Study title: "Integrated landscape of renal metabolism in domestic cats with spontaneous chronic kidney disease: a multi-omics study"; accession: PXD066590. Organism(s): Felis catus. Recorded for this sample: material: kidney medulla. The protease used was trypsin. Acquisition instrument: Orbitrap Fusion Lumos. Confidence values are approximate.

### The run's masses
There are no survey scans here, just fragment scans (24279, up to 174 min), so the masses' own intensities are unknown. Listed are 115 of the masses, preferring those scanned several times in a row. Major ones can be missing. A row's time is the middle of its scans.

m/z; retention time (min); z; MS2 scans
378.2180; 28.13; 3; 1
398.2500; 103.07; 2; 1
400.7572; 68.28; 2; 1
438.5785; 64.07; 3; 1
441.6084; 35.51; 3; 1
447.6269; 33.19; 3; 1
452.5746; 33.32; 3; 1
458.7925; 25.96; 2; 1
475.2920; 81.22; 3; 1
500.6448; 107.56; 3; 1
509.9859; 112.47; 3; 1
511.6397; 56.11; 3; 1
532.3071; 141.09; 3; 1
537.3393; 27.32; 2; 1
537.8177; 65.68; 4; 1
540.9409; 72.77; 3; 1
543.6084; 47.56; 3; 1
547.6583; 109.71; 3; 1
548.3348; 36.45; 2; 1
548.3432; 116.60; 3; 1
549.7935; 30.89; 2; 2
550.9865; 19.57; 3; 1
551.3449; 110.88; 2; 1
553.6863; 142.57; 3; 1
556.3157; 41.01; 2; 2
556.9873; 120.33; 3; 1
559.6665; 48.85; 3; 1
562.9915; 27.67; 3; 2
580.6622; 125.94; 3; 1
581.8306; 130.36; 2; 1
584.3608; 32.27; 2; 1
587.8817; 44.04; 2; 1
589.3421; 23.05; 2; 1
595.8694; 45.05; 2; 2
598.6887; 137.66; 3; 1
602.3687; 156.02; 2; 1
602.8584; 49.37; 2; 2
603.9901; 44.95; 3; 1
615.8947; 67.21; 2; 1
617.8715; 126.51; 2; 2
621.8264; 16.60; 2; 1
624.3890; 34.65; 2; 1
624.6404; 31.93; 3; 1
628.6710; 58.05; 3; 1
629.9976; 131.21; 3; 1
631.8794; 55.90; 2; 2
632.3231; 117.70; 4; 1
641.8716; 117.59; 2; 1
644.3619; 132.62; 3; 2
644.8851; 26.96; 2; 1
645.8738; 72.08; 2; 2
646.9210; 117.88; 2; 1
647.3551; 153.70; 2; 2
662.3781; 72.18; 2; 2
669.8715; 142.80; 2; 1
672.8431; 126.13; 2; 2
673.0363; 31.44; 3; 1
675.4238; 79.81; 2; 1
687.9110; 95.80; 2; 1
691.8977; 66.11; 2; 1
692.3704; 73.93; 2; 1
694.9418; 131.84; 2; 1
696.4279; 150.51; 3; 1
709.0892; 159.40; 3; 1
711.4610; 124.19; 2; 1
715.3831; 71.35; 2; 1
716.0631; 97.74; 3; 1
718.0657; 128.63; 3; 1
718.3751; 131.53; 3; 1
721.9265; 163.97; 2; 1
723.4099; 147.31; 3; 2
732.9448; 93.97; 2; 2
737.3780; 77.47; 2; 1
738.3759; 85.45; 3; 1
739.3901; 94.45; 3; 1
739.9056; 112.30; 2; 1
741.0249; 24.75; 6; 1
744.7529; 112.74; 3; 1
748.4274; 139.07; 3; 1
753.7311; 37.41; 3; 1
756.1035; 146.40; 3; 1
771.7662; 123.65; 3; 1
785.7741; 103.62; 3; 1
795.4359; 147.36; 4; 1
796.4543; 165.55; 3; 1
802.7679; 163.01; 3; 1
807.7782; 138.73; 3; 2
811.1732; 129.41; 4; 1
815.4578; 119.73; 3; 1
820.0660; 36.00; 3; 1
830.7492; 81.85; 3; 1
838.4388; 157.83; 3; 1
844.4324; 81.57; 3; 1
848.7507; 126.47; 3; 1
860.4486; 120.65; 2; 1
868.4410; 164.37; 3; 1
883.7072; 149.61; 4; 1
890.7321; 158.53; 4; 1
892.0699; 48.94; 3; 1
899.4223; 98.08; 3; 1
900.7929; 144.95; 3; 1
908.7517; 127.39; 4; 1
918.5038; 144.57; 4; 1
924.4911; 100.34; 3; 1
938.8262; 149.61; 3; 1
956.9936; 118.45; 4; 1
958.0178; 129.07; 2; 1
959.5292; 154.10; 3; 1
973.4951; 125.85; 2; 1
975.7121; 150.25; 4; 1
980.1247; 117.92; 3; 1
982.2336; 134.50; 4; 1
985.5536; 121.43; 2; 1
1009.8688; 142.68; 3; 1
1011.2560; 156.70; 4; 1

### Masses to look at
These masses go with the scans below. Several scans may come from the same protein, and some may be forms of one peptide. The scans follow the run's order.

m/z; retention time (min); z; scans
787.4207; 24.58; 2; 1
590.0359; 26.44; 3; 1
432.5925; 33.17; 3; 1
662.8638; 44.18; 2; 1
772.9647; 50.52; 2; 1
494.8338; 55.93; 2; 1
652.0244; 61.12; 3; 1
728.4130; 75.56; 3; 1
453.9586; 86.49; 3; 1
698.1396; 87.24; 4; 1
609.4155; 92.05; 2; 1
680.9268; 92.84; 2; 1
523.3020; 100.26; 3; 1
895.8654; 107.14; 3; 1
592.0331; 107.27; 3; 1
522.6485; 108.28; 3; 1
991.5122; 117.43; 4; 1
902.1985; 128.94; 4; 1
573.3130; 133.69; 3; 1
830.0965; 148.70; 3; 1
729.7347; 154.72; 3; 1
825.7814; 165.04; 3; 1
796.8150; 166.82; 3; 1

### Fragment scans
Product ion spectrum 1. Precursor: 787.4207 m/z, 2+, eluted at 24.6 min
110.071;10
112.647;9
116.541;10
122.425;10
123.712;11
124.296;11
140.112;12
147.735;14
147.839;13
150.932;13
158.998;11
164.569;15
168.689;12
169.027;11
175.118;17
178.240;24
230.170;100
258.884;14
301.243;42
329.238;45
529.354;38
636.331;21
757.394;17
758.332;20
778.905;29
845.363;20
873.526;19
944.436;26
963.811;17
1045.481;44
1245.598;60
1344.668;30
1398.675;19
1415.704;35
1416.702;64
Sequences that fit:
#1 [+229.1629]-VSLTVSGHTC[+57.0215]QR (prob. 99%)
Source protein: Plasminogen (PLG, A0ABI7ZLQ3)
Peak annotations:
230.170 intact tag
1245.598 y11
329.238 b1
1045.481 y9
301.243 a1
529.354 b3
778.905 prec-NH3++
944.436 y8
636.331 b10++
845.363 y7
758.332 y6
873.526 b7
175.118 y1
110.071 immonium H

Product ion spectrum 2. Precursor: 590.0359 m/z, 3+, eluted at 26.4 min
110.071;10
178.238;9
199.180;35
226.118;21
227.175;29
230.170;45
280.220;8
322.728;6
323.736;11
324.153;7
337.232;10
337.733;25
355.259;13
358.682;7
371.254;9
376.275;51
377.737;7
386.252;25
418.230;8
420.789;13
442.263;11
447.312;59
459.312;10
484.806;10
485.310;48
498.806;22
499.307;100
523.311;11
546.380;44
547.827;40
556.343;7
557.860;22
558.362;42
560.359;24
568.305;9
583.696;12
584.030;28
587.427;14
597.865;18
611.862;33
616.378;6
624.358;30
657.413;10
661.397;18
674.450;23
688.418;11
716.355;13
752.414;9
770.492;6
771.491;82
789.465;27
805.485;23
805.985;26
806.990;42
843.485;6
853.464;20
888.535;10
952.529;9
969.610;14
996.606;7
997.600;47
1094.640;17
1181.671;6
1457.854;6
Sequences that fit:
#1 [+229.1629]-K[+229.1629]SPPEPQVAK[+229.1629] (prob. 99%)
Source protein: NADH-cytochrome b5 reductase (CYB5R1, A0ABI7XJ57)
Peak annotations:
499.307 b5++
771.491 y5
447.312 y2
376.275 y1
997.600 b5
230.170 intact tag
546.380 y3
611.862 b7++
584.030 prec-H2O+++
386.252 y5++
337.733 b2++
226.118 PQ internal
661.397 b8++
587.427 b1
969.610 a5
657.413 y4-NH3
324.153 PPE internal
377.737 y5-NH3++
1181.671 y9

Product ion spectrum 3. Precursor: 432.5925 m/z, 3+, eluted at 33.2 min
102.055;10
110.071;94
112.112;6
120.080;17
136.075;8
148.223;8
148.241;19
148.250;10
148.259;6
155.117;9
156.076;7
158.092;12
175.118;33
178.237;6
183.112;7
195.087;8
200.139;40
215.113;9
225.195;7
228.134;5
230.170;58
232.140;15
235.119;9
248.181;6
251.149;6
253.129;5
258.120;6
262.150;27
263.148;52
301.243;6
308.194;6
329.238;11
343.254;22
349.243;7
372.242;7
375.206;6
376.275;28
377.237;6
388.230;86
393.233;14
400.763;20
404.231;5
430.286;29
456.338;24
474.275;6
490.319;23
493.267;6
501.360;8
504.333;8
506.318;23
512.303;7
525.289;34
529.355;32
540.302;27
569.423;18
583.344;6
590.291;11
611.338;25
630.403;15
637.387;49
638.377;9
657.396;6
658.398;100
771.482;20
Sequences that fit:
#1 [+229.1629]-VTVEIHGVGR (prob. 99%)
Source protein: Phosphoinositide phospholipase C (PLCD1, A0ABI7WPV0)
Peak annotations:
658.398 b4
110.071 immonium H
388.230 y4
230.170 intact tag
263.148 y5++
525.289 y5
175.118 y1
529.355 b3
430.286 b2
771.482 b5
630.403 a4
232.140 y2
158.092 y1-NH3
329.238 b1
102.055 immonium E
638.377 y6
215.113 y2-NH3
195.087 HG internal
501.360 a3
251.149 IH internal
474.275 b7-H2O++
375.206 y7-H2O++
301.243 a1

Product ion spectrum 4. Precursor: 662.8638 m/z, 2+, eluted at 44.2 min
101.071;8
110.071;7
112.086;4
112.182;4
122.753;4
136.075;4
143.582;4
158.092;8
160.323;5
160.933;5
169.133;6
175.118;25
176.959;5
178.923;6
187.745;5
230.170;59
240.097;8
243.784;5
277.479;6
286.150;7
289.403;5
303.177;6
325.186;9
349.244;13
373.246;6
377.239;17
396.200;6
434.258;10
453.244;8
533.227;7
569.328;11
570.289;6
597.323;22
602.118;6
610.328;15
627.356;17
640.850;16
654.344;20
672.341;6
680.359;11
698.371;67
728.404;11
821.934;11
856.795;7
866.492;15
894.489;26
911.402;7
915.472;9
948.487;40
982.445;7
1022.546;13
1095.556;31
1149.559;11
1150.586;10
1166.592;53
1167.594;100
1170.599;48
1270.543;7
Sequences that fit:
#1 [+229.1629]-FGYTPVQQR (prob. 99%)
Source protein: CN hydrolase domain-containing protein (VNN1, A0ABI7XBF9)
Peak annotations:
698.371 b4
230.170 intact tag
948.487 y8
894.489 b6
175.118 y1
597.323 b3
654.344 prec-NH3++
377.239 b1
627.356 y5
610.328 y5-NH3
866.492 a6
1022.546 b7
349.244 a1
728.404 y6
680.359 b4-H2O
569.328 a3
434.258 b2
325.186 PVQ internal
453.244 PVQQ internal
158.092 y1-NH3
101.071 immonium Q
286.150 y2-NH3
303.177 y2
112.086 immonium R-NH3
136.075 immonium Y

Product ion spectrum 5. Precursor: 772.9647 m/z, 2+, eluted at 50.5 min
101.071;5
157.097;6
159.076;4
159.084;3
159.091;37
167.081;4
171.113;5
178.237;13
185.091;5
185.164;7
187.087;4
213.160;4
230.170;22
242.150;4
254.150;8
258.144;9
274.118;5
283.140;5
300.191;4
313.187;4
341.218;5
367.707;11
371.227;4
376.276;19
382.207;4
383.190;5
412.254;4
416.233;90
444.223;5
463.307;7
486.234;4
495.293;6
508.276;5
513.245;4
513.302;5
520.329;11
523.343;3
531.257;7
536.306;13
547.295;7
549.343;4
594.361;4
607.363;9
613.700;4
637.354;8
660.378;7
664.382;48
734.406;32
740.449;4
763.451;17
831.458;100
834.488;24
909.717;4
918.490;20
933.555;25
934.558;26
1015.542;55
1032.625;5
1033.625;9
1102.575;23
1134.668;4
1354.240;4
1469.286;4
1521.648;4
Sequences that fit:
#1 VLQATVVAVGSGSK[+229.1629] (prob. 99%)
Source protein: 10 kDa heat shock protein, mitochondrial (A0ABI7YC17)
Peak annotations:
664.382 y5
934.558 y8 isotope
933.555 y8
834.488 y7
230.170 intact tag
376.276 y1
763.451 y6
520.329 y3
607.363 y4
463.307 y2
185.164 a2
495.293 b5-H2O
513.302 b5
341.218 b3
101.071 immonium Q
1032.625 y9
594.361 b6-H2O
313.187 LQA internal
371.227 ATVV internal
300.191 TVV internal
213.160 b2
412.254 b4

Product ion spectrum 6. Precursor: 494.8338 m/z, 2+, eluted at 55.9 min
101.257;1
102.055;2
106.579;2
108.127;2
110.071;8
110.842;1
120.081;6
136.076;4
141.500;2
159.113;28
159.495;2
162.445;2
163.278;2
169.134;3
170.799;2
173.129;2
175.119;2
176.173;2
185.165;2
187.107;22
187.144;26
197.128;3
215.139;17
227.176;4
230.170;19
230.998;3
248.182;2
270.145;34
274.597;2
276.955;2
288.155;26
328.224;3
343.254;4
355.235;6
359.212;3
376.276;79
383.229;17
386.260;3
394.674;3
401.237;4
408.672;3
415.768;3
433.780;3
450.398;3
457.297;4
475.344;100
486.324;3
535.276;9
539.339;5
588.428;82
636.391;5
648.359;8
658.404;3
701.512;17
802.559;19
Sequences that fit:
#1 SVTLLVK[+229.1629] (prob. 98%)
Source protein: Chaperonin containing TCP1 subunit 6A (CCT6A, A0ABI7XM07)
Peak annotations:
475.344 y2
588.428 y3
376.276 y1
270.145 b3-H2O
159.113 a2
187.144 TL-CO internal
288.155 b3
187.107 b2
230.170 intact tag
802.559 y5
383.229 b4-H2O
701.512 y4
215.139 TL internal
401.237 b4
227.176 LL internal
328.224 TLL internal
197.128 TL-H2O internal
486.324 prec-NH3++

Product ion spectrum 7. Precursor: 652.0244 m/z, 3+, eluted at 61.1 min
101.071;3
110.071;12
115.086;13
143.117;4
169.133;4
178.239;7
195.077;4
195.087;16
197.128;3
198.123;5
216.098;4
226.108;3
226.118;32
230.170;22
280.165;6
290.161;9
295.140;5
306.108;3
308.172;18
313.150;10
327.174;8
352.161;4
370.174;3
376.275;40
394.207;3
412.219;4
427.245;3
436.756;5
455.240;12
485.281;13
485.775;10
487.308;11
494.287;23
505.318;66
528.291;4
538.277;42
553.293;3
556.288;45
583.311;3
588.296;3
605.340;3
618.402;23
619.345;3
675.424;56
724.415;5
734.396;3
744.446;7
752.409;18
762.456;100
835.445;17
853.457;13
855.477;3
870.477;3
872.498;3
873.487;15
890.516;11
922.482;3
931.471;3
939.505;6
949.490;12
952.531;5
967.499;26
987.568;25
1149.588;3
Sequences that fit:
#1 HGIFTPVTNPQSGLEK[+229.1629] (prob. 99%)
Source protein: Plasminogen (PLG, A0ABI7ZLQ3)
Peak annotations:
762.456 y5
505.318 y2
675.424 y4
556.288 b5
538.277 b5-H2O
376.275 y1
226.118 PQ internal
967.499 b9
987.568 y7
618.402 y3
494.287 y7++
230.170 intact tag
752.409 b7
308.172 b3
835.445 b8-H2O
195.087 b2
873.487 y6-NH3
485.281 y7-H2O++
853.457 b8
949.490 b9-H2O
455.240 b4
110.071 immonium H
890.516 y6
487.308 y2-H2O
485.775 y7-NH3++
313.150 TNP internal
290.161 b3-H2O
327.174 b6++
744.446 y5-H2O
939.505 a9
436.756 y6-H2O++
295.140 TNP-H2O internal
724.415 a7
198.123 PQ-CO internal
412.219 PVTN internal
216.098 TN internal
528.291 a5
169.133 PV-CO internal
734.396 b7-H2O
872.498 y6-H2O
370.174 PQSG internal
588.296 b11-NH3++
427.245 a4
101.071 immonium Q
197.128 PV internal

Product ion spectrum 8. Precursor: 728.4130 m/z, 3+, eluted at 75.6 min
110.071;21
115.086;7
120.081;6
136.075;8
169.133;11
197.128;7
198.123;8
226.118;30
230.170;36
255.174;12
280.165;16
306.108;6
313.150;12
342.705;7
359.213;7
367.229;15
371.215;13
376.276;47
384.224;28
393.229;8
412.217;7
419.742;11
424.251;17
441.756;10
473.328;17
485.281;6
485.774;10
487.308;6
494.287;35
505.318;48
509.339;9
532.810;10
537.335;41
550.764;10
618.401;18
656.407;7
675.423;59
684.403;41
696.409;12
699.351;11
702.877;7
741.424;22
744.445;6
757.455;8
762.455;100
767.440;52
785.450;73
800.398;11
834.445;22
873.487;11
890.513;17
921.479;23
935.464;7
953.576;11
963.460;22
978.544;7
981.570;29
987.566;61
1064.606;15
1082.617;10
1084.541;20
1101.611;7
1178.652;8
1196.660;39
Against scan 7, the neutral mass is about 229.17 Da heavier. Recurring here: scan 7's y1, y2, y3, y4, y5, y6, y7 and y7++. Shifted by that mass, divided by the ion's charge: scan 7's b2 to 424.251, b3 to 537.335, b4 to 684.403, b5 to 785.450, b6++ to 441.756.
Sequences that fit:
#1 [+229.1629]-HGIFTPVTNPQSGLEK[+229.1629] (prob. 99%)
Source protein: Plasminogen (PLG, A0ABI7ZLQ3)
Peak annotations:
762.455 y5
785.450 b5
987.566 y7
675.423 y4
767.440 b5-H2O
505.318 y2
376.276 y1
537.335 b3
684.403 b4
1196.660 b9
230.170 intact tag
494.287 y7++
226.118 PQ internal
981.570 b7
384.224 b5-H2O++
110.071 immonium H
618.401 y3
424.251 b2
890.513 y6
1064.606 b8-H2O
367.229 b1
313.150 TNP internal
953.576 a7
169.133 PV-CO internal
873.487 y6-NH3
1082.617 b8
441.756 b6++
532.810 b8-H2O++
485.774 y7-NH3++
509.339 a3
393.229 b5++
198.123 PQ-CO internal
757.455 a5
1178.652 b9-H2O
342.705 b4++
656.407 a4
412.217 PVTN internal
1101.611 y8
702.877 b11-NH3++
197.128 PV internal
487.308 y2-H2O
485.281 y7-H2O++
120.081 immonium F
744.445 y5-H2O

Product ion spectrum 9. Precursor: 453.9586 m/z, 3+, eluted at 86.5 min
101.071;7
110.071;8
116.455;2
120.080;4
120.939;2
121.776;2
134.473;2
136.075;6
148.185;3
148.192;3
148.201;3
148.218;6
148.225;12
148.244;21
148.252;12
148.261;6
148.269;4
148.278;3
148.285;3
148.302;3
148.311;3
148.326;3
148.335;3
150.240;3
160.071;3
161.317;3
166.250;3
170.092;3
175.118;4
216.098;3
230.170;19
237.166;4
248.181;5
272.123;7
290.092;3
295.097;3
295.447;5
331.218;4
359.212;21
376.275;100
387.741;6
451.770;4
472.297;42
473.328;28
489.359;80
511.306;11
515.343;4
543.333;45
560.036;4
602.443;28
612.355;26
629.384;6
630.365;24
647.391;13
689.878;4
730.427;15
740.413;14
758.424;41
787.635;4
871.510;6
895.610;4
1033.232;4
Sequences that fit:
#1 [+229.1629]-ELASQLIK[+229.1629] (prob. 99%)
Source protein: Inter-alpha-trypsin inhibitor heavy chain H1 (ITIH1, A0ABI8AD18)
Peak annotations:
376.275 y1
489.359 y2
543.333 b3
472.297 b2
758.424 b5
602.443 y3
612.355 b4-H2O
630.365 b4
359.212 b1
230.170 intact tag
730.427 a5
740.413 b5-H2O
101.071 immonium Q
871.510 b6
331.218 a1
515.343 a3
216.098 SQ internal

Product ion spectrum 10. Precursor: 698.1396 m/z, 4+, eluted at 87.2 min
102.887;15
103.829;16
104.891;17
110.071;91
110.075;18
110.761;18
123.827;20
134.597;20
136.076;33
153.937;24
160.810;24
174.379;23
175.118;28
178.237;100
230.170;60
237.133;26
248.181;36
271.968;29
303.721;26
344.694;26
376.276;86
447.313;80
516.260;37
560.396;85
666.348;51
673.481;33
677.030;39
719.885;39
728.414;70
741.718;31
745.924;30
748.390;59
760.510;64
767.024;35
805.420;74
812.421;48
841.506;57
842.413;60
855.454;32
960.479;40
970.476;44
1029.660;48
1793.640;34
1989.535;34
Sequences that fit:
#1 [+229.1629]-DGNVLLHEM[+15.9949]QIQHPTASLIAK[+229.1629] (prob. 99%)
Source protein: Chaperonin containing TCP1 subunit 6A (CCT6A, A0ABI7XM07)
Peak annotations:
110.071 immonium H
376.276 y1
560.396 y3
447.313 y2
805.420 b20+++
728.414 b5
760.510 y5
230.170 intact tag
748.390 b11++
841.506 b6
812.421 b12++
1029.660 y8
516.260 b3
673.481 y4

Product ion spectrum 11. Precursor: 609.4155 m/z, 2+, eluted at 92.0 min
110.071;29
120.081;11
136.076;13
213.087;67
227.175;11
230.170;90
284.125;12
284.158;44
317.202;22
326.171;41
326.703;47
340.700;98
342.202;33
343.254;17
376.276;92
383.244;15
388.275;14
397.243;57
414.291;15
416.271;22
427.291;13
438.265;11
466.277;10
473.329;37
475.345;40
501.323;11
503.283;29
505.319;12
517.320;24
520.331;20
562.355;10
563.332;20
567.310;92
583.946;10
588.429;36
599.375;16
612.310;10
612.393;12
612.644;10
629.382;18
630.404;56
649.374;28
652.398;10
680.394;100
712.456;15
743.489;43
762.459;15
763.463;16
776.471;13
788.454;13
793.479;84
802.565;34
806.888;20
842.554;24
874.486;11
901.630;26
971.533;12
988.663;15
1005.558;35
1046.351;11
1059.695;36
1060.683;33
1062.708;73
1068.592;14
Relative to scan 6, the neutral mass is about 229.16 Da heavier. Shared peaks include that scan's y1, y2, y3 and y5. Moved by the same mass: scan 6's b2 to 416.271, b3 to 517.320, b4 to 630.404.
Sequences that fit:
#1 [+229.1629]-SVTLLVK[+229.1629] (prob. 98%)
Source protein: Chaperonin containing TCP1 subunit 6A (CCT6A, A0ABI7XM07)
Peak annotations:
376.276 y1
230.170 intact tag
630.404 b4
743.489 b5
475.345 y2
588.429 y3
802.565 y5
901.630 y6
842.554 b6
517.320 b3
317.202 b1
416.271 b2
388.275 a2
427.291 VTLL internal
612.393 b4-H2O

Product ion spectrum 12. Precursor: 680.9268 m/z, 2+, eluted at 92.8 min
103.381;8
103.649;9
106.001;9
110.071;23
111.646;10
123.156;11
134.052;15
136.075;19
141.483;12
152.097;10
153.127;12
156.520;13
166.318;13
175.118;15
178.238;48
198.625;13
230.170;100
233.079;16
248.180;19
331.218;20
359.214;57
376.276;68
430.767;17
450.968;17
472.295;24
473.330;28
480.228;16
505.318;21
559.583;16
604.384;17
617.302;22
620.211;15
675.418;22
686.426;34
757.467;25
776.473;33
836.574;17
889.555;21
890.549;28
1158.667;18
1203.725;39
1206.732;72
Sequences that fit:
#1 [+229.1629]-ELLTAVEK[+229.1629] (prob. 99%)
Source protein: Kynurenine 3-monooxygenase (KMO, A0ABI7WF44)
Peak annotations:
230.170 intact tag
376.276 y1
359.214 b1
686.426 b4
776.473 y5
757.467 b5
472.295 b2
675.418 y4
889.555 y6
505.318 y2
331.218 a1
604.384 y3

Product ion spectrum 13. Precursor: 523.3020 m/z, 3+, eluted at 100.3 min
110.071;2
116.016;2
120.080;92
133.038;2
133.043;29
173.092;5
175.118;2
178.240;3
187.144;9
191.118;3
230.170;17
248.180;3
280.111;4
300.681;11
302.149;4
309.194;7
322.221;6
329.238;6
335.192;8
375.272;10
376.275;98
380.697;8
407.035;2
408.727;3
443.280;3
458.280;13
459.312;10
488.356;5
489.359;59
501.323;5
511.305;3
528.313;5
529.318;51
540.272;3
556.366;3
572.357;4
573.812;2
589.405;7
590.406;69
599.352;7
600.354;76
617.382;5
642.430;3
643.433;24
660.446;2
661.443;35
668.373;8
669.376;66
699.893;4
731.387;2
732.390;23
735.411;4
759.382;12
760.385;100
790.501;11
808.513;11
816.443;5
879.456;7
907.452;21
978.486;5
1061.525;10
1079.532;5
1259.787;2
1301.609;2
Sequences that fit:
#1 [+229.1629]-VEAAC[+57.0215]FATIK[+229.1629] (prob. 99%)
Source protein: Isocitrate dehydrogenase [NAD] subunit, mitochondrial (IDH3A, A0ABI7Z6N7)
Peak annotations:
760.385 b5
376.275 y1
120.080 immonium F
600.354 b4
590.406 y3
489.359 y2
529.318 b3
661.443 y4
133.043 immonium C(cam)
643.433 y4-H2O
732.390 a5
907.452 b6
230.170 intact tag
458.280 b2
790.501 y5-H2O
808.513 y5
1061.525 b8-H2O
879.456 a6
329.238 b1
322.221 y4-H2O++
978.486 b7
1079.532 b8
173.092 AT internal
501.323 a3
572.357 a4
511.305 b3-H2O

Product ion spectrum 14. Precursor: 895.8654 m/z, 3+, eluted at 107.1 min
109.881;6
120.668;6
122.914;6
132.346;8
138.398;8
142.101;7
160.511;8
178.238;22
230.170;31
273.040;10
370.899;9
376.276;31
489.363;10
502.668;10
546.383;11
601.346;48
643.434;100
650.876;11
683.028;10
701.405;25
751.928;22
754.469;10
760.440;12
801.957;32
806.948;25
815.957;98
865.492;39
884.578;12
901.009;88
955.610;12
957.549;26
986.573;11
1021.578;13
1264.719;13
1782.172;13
Sequences that fit:
#1 [+229.1629]-EALEK[+229.1629]GDVTTQVALQPGLK[+229.1629] via the M+1 peak (prob. 99%)
Source protein: Superoxide dismutase (SOD2, A0ABI7Z3P6)
Peak annotations:
643.434 y4
815.957 b11++
901.009 b13++
601.346 b7++
865.492 b12++
230.170 intact tag
376.276 y1
957.549 b14++
806.948 b11-H2O++
701.405 b9++
751.928 b10++
1021.578 b15++
955.610 y7
884.578 y6
650.876 b8++
546.383 y3
754.469 y5-NH3
489.363 y2

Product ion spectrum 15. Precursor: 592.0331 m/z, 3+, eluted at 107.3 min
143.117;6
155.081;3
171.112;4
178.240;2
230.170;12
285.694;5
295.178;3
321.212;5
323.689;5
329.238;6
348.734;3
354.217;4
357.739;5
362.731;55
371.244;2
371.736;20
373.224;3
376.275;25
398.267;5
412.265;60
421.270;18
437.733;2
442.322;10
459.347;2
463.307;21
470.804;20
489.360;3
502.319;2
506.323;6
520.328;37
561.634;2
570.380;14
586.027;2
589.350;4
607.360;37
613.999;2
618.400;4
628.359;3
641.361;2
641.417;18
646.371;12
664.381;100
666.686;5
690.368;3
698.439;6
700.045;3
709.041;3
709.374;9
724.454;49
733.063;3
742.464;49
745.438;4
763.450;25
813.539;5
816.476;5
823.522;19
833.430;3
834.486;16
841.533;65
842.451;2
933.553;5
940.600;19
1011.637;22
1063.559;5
Relative to scan 5, this peptide measures about 229.16 Da heavier. Recurring here: that scan's y1, y2, y3, y4, y5, y6, y7 and y8. Shifted by that mass: that scan's b2 to 442.322, b3 to 570.380, b4 to 641.417, b5 to 742.464.
Sequences that fit:
#1 [+229.1629]-VLQATVVAVGSGSK[+229.1629] (prob. 99%)
Source protein: 10 kDa heat shock protein, mitochondrial (A0ABI7YC17)
Peak annotations:
664.381 y5
841.533 b6
742.464 b5
724.454 b5-H2O
520.328 y3
607.360 y4
376.275 y1
763.450 y6
1011.637 b8
463.307 y2
940.600 b7
823.522 b6-H2O
641.417 b4
834.486 y7
570.380 b3
646.371 y5-H2O
230.170 intact tag
442.322 b2
329.238 b1
143.117 VA-CO internal
816.476 y7-H2O
813.539 a6
323.689 y5-H2O++
933.553 y8
745.438 y6-H2O
171.112 VA internal
589.350 y4-H2O
295.178 y4-H2O++
373.224 y6-H2O++
586.027 prec-H2O+++
502.319 y3-H2O

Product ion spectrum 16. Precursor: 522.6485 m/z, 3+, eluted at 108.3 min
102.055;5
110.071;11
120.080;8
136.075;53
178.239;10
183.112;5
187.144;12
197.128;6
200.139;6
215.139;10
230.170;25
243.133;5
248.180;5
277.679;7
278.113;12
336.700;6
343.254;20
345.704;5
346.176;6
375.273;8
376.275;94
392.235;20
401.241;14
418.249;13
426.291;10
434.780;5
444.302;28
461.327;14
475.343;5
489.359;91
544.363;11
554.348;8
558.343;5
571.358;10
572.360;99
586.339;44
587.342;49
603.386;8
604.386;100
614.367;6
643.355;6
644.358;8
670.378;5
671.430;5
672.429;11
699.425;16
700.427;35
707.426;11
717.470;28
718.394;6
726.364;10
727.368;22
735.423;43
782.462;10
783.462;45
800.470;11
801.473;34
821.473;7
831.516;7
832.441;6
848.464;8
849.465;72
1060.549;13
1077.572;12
Sequences that fit:
#1 [+229.1629]-LTQYNIDIK[+229.1629] (prob. 99%)
Source protein: Inter-alpha-trypsin inhibitor heavy chain H1 (ITIH1, A0ABI8AD18)
Peak annotations:
604.386 y3
572.360 b3
376.275 y1
489.359 y2
849.465 b5
136.075 immonium Y
783.462 prec++
735.423 b4
444.302 b2
717.470 y4
230.170 intact tag
343.254 b1
1060.549 b7-NH3
278.113 YN internal
1077.572 b7
544.363 a3
707.426 a4
426.291 b2-H2O
554.348 b3-H2O
831.516 y5
821.473 a5
832.441 b5-NH3
718.394 b4-NH3

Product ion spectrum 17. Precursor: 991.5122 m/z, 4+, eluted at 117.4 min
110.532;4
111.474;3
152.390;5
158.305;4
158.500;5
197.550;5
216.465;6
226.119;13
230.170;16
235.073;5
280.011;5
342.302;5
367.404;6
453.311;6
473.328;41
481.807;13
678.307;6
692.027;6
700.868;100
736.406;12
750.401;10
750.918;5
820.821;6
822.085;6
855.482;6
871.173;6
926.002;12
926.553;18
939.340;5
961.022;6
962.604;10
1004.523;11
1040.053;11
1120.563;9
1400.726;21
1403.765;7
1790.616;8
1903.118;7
Sequences that fit:
#1 [+229.1629]-K[+229.1629]LFDYC[+57.0215]DVPQC[+57.0215]ASASFDC[+57.0215]GK[+229.1629]PQVEPK[+229.1629] (prob. 90%)
Source protein: Plasminogen (PLG, A0ABI7ZLQ3)
Peak annotations:
700.868 b7++
473.328 y2
1400.726 b7
926.553 y6
230.170 intact tag
226.119 PQ internal
481.807 b4++
1040.053 y15++
1004.523 y14++
962.604 b4
750.401 b8++
822.085 y18+++
961.022 y13++

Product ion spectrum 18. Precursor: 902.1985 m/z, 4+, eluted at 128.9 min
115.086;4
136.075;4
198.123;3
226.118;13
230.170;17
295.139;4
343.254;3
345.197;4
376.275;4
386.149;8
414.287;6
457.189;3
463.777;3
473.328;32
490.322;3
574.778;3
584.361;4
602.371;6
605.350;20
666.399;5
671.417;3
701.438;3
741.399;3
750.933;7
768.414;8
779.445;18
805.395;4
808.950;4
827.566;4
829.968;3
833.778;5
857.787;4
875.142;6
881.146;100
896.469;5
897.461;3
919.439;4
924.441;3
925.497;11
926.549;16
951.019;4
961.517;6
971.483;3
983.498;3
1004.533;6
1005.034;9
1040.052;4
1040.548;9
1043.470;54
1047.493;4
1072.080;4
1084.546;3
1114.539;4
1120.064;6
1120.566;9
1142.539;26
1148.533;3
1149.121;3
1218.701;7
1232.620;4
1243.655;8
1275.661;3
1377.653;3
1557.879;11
Compared with scan 17, the neutral mass is about 357.25 Da lighter. The peaks in common include that scan's y2, y6, y14++ and y15++. Shifted by that mass: that scan's b4 to 605.350 (b3 here), b7 to 1043.470 (b6 here).
Sequences that fit:
#1 [+229.1629]-LFDYC[+57.0215]DVPQC[+57.0215]ASASFDC[+57.0215]GK[+229.1629]PQVEPK[+229.1629] (prob. 99%)
Source protein: Plasminogen (PLG, A0ABI7ZLQ3)
Peak annotations:
1043.470 b6
473.328 y2
1142.539 b7
605.350 b3
230.170 intact tag
926.549 y6
226.118 PQ internal
925.497 y12++
1005.034 y14++ isotope
1040.548 y15++ isotope
1120.566 y16++ isotope
386.149 PQC[+57.0215] internal
768.414 b4
750.933 y9++
1004.533 y14++
1120.064 y16++
602.371 y3
584.361 y3-H2O
1040.052 y15++
1232.620 y18++
1114.539 a7
376.275 y1
136.075 immonium Y
490.322 b2
198.123 PQ-CO internal
343.254 b1
701.438 y4
457.189 PQC[+57.0215]A internal
463.777 y6++
Likely also present: [+229.1629]-DAM[+15.9949]LENQTPELFEDVVRPK[+229.1629] (3+, m/z 902.48): b5 805.395, y5 827.566, b6 919.439, b7 1047.493, y8 1218.701, y11 1557.879

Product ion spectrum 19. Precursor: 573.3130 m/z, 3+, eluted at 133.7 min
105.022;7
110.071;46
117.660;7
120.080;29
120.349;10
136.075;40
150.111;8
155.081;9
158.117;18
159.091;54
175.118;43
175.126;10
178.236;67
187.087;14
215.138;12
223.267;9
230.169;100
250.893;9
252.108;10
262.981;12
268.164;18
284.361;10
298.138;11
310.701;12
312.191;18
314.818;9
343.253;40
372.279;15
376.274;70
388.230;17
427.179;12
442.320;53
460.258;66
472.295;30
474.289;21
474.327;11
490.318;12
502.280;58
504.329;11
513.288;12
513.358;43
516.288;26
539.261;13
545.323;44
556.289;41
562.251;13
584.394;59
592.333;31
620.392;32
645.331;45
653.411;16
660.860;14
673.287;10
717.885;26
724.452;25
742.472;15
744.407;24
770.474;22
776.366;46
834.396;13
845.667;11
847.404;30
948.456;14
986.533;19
Sequences that fit:
#1 [+229.1629]-IVAAWTAMEQVNR (prob. 99%)
Source protein: phytanoyl-CoA dioxygenase (PHYH, A0ABI7XLP3)
Peak annotations:
230.169 intact tag
584.394 b4
159.091 immonium W
442.320 b2
776.366 y6
645.331 y5
513.358 b3
175.118 y1
343.253 b1
847.404 y7
516.288 y4
770.474 b5
388.230 y3
948.456 y8

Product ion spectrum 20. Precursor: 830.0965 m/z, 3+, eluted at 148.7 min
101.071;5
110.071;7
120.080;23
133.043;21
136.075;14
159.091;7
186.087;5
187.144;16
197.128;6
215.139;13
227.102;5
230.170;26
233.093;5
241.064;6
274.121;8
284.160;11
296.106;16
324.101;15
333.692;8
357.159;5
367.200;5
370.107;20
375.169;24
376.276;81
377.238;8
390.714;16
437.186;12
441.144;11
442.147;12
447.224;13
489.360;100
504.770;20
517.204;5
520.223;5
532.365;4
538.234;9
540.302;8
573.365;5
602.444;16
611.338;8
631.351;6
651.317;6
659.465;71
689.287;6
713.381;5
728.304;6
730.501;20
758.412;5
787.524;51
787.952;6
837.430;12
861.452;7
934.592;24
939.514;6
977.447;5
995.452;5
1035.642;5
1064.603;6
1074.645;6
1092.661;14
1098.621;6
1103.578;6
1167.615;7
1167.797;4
Sequences that fit:
#1 TLC[+57.0215]YITGWGDTQGTFGAGLLK[+229.1629] (prob. 99%)
Source protein: Plasminogen (PLG, A0ABI7ZLQ3)
Peak annotations:
489.360 y2
376.276 y1
659.465 y4
787.524 y6
230.170 intact tag
375.169 b3
934.592 y7
120.080 immonium F
133.043 immonium C(cam)
730.501 y5
602.444 y3
187.144 a2
296.106 C[+57.0215]Y-CO internal
324.101 C[+57.0215]Y internal
1092.661 y9
136.075 immonium Y
215.139 b2
437.186 LC[+57.0215]Y internal
538.234 b4
274.121 LC[+57.0215] internal
159.091 immonium W
651.317 b5
1074.645 y9-H2O
197.128 b2-H2O
520.223 b4-H2O
977.447 b8-H2O
186.087 QG internal
1035.642 y8
101.071 immonium Q
357.159 b3-H2O

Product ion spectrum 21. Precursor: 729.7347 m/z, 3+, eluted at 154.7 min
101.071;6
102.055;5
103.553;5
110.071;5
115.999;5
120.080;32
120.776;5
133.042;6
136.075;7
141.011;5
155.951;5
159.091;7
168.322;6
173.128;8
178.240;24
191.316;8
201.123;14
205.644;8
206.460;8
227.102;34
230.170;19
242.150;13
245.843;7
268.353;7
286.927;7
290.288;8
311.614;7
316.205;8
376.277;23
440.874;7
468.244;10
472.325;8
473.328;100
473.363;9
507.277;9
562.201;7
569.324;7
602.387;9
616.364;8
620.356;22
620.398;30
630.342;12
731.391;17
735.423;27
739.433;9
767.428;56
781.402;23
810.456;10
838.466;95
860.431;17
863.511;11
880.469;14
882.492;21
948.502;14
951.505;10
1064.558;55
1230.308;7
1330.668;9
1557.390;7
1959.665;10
Sequences that fit:
#1 [+229.1629]-YNLFAPEIQFDFPK[+229.1629] (prob. 99%)
Source protein: CN hydrolase domain-containing protein (VNN1, A0ABI7XBF9)
Peak annotations:
473.328 y2
838.466 b5
767.428 b4
1064.558 b7
227.102 PE internal
120.080 immonium F
620.398 y3
735.423 y4
376.277 y1
620.356 b3
882.492 y5
230.170 intact tag
242.150 IQ internal
468.244 PEIQ internal
507.277 b2
602.387 y3-H2O
739.433 a4
136.075 immonium Y
101.071 immonium Q
102.055 immonium E

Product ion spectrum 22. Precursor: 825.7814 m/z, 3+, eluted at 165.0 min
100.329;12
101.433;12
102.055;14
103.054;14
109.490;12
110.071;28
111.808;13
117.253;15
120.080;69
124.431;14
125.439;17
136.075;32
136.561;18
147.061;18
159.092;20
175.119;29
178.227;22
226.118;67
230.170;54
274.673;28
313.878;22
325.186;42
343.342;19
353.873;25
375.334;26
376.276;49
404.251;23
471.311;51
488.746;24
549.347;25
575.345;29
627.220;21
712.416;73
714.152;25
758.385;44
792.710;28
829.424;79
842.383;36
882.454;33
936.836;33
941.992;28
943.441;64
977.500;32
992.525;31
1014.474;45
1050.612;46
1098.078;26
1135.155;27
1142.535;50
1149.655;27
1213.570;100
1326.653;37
Sequences that fit:
#1 [+229.1629]-LQPGSLPQVLAQATEMLYMR (prob. 99%)
Source protein: MIF4G domain-containing protein (NCBP1, A0ABI7WSG4)
Peak annotations:
1213.570 y10
712.416 b5
943.441 y7
230.170 intact tag
471.311 b2
1142.535 y9
1050.612 b8
1014.474 y8
325.186 PQV internal
1326.653 y11
842.383 y6
882.454 y15++
136.075 immonium Y
175.119 y1
102.055 immonium E

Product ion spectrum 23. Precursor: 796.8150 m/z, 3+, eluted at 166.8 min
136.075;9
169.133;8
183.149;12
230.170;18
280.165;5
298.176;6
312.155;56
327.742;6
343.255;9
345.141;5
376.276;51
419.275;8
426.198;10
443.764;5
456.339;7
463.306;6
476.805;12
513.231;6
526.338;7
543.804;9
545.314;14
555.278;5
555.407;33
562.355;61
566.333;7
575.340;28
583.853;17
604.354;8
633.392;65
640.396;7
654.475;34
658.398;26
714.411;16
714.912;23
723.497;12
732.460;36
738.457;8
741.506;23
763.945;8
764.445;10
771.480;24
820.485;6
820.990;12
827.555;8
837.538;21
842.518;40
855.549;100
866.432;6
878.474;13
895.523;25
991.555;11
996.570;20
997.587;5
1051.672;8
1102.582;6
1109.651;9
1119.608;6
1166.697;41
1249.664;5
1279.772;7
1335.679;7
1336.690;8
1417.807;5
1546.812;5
Sequences that fit:
#1 [+229.1629]-LLVVSNPVDILTYVAWK[+229.1629] (prob. 98%)
Source protein: L-lactate dehydrogenase (LDHA, A0ABI7YCM0)
Peak annotations:
855.549 b6
633.392 y3
562.355 y2
312.155 PVD internal
376.276 y1
1166.697 b9
732.460 y4
654.475 b4
555.407 b3
895.523 y5
741.506 b5
837.538 b6-H2O
996.570 y6
230.170 intact tag
723.497 b5-H2O
426.198 NPVD internal
343.255 b1
1109.651 y7
136.075 immonium Y
1051.672 b8
827.555 a6
456.339 b2
1279.772 b10

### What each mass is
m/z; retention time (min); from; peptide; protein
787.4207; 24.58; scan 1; [+229.1629]-VSLTVSGHTC[+57.0215]QR; PLG
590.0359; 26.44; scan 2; [+229.1629]-K[+229.1629]SPPEPQVAK[+229.1629]; CYB5R1
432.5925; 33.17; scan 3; [+229.1629]-VTVEIHGVGR; PLCD1
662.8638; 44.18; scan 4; [+229.1629]-FGYTPVQQR; VNN1
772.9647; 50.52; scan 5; VLQATVVAVGSGSK[+229.1629]; 10 kDa heat shock protein, mitochondrial (A0ABI7YC17)
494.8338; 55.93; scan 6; SVTLLVK[+229.1629]; CCT6A
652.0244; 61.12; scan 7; HGIFTPVTNPQSGLEK[+229.1629]; PLG
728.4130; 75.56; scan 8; [+229.1629]-HGIFTPVTNPQSGLEK[+229.1629]; PLG
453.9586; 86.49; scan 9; [+229.1629]-ELASQLIK[+229.1629]; ITIH1
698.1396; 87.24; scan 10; [+229.1629]-DGNVLLHEM[+15.9949]QIQHPTASLIAK[+229.1629]; CCT6A
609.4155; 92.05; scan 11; [+229.1629]-SVTLLVK[+229.1629]; CCT6A
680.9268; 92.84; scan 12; [+229.1629]-ELLTAVEK[+229.1629]; KMO
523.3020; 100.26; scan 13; [+229.1629]-VEAAC[+57.0215]FATIK[+229.1629]; IDH3A
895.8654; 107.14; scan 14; [+229.1629]-EALEK[+229.1629]GDVTTQVALQPGLK[+229.1629] via the M+1 peak; SOD2
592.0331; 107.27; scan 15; [+229.1629]-VLQATVVAVGSGSK[+229.1629]; 10 kDa heat shock protein, mitochondrial (A0ABI7YC17)
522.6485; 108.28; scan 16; [+229.1629]-LTQYNIDIK[+229.1629]; ITIH1
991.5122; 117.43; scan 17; [+229.1629]-K[+229.1629]LFDYC[+57.0215]DVPQC[+57.0215]ASASFDC[+57.0215]GK[+229.1629]PQVEPK[+229.1629]; PLG
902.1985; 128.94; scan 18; [+229.1629]-LFDYC[+57.0215]DVPQC[+57.0215]ASASFDC[+57.0215]GK[+229.1629]PQVEPK[+229.1629]; PLG
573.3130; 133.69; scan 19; [+229.1629]-IVAAWTAMEQVNR; PHYH
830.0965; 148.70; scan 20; TLC[+57.0215]YITGWGDTQGTFGAGLLK[+229.1629]; PLG
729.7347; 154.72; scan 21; [+229.1629]-YNLFAPEIQFDFPK[+229.1629]; VNN1
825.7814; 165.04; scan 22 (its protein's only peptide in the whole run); [+229.1629]-LQPGSLPQVLAQATEMLYMR; NCBP1 (rests on one peptide)
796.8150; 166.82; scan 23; [+229.1629]-LLVVSNPVDILTYVAWK[+229.1629]; LDHA

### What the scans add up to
- Scans 1, 7, 8, 17, 18 and 20: 5 peptides of Plasminogen (PLG, A0ABI7ZLQ3). These scans cover residues 287-298, 515-530, 552-577 and 699-719 of its 812 residues.
- Scans 4 and 21: 2 peptides of CN hydrolase domain-containing protein (VNN1, A0ABI7XBF9). These scans cover residues 153-161 and 217-230 of its 538 residues.
- Scans 6, 10 and 11: 2 peptides of Chaperonin containing TCP1 subunit 6A (CCT6A, A0ABI7XM07). These scans cover residues 59-79 and 371-377 of its 531 residues.
- Scans 9 and 16: 2 peptides of Inter-alpha-trypsin inhibitor heavy chain H1 (ITIH1, A0ABI8AD18). These scans cover residues 171-179 and 214-221 of its 910 residues.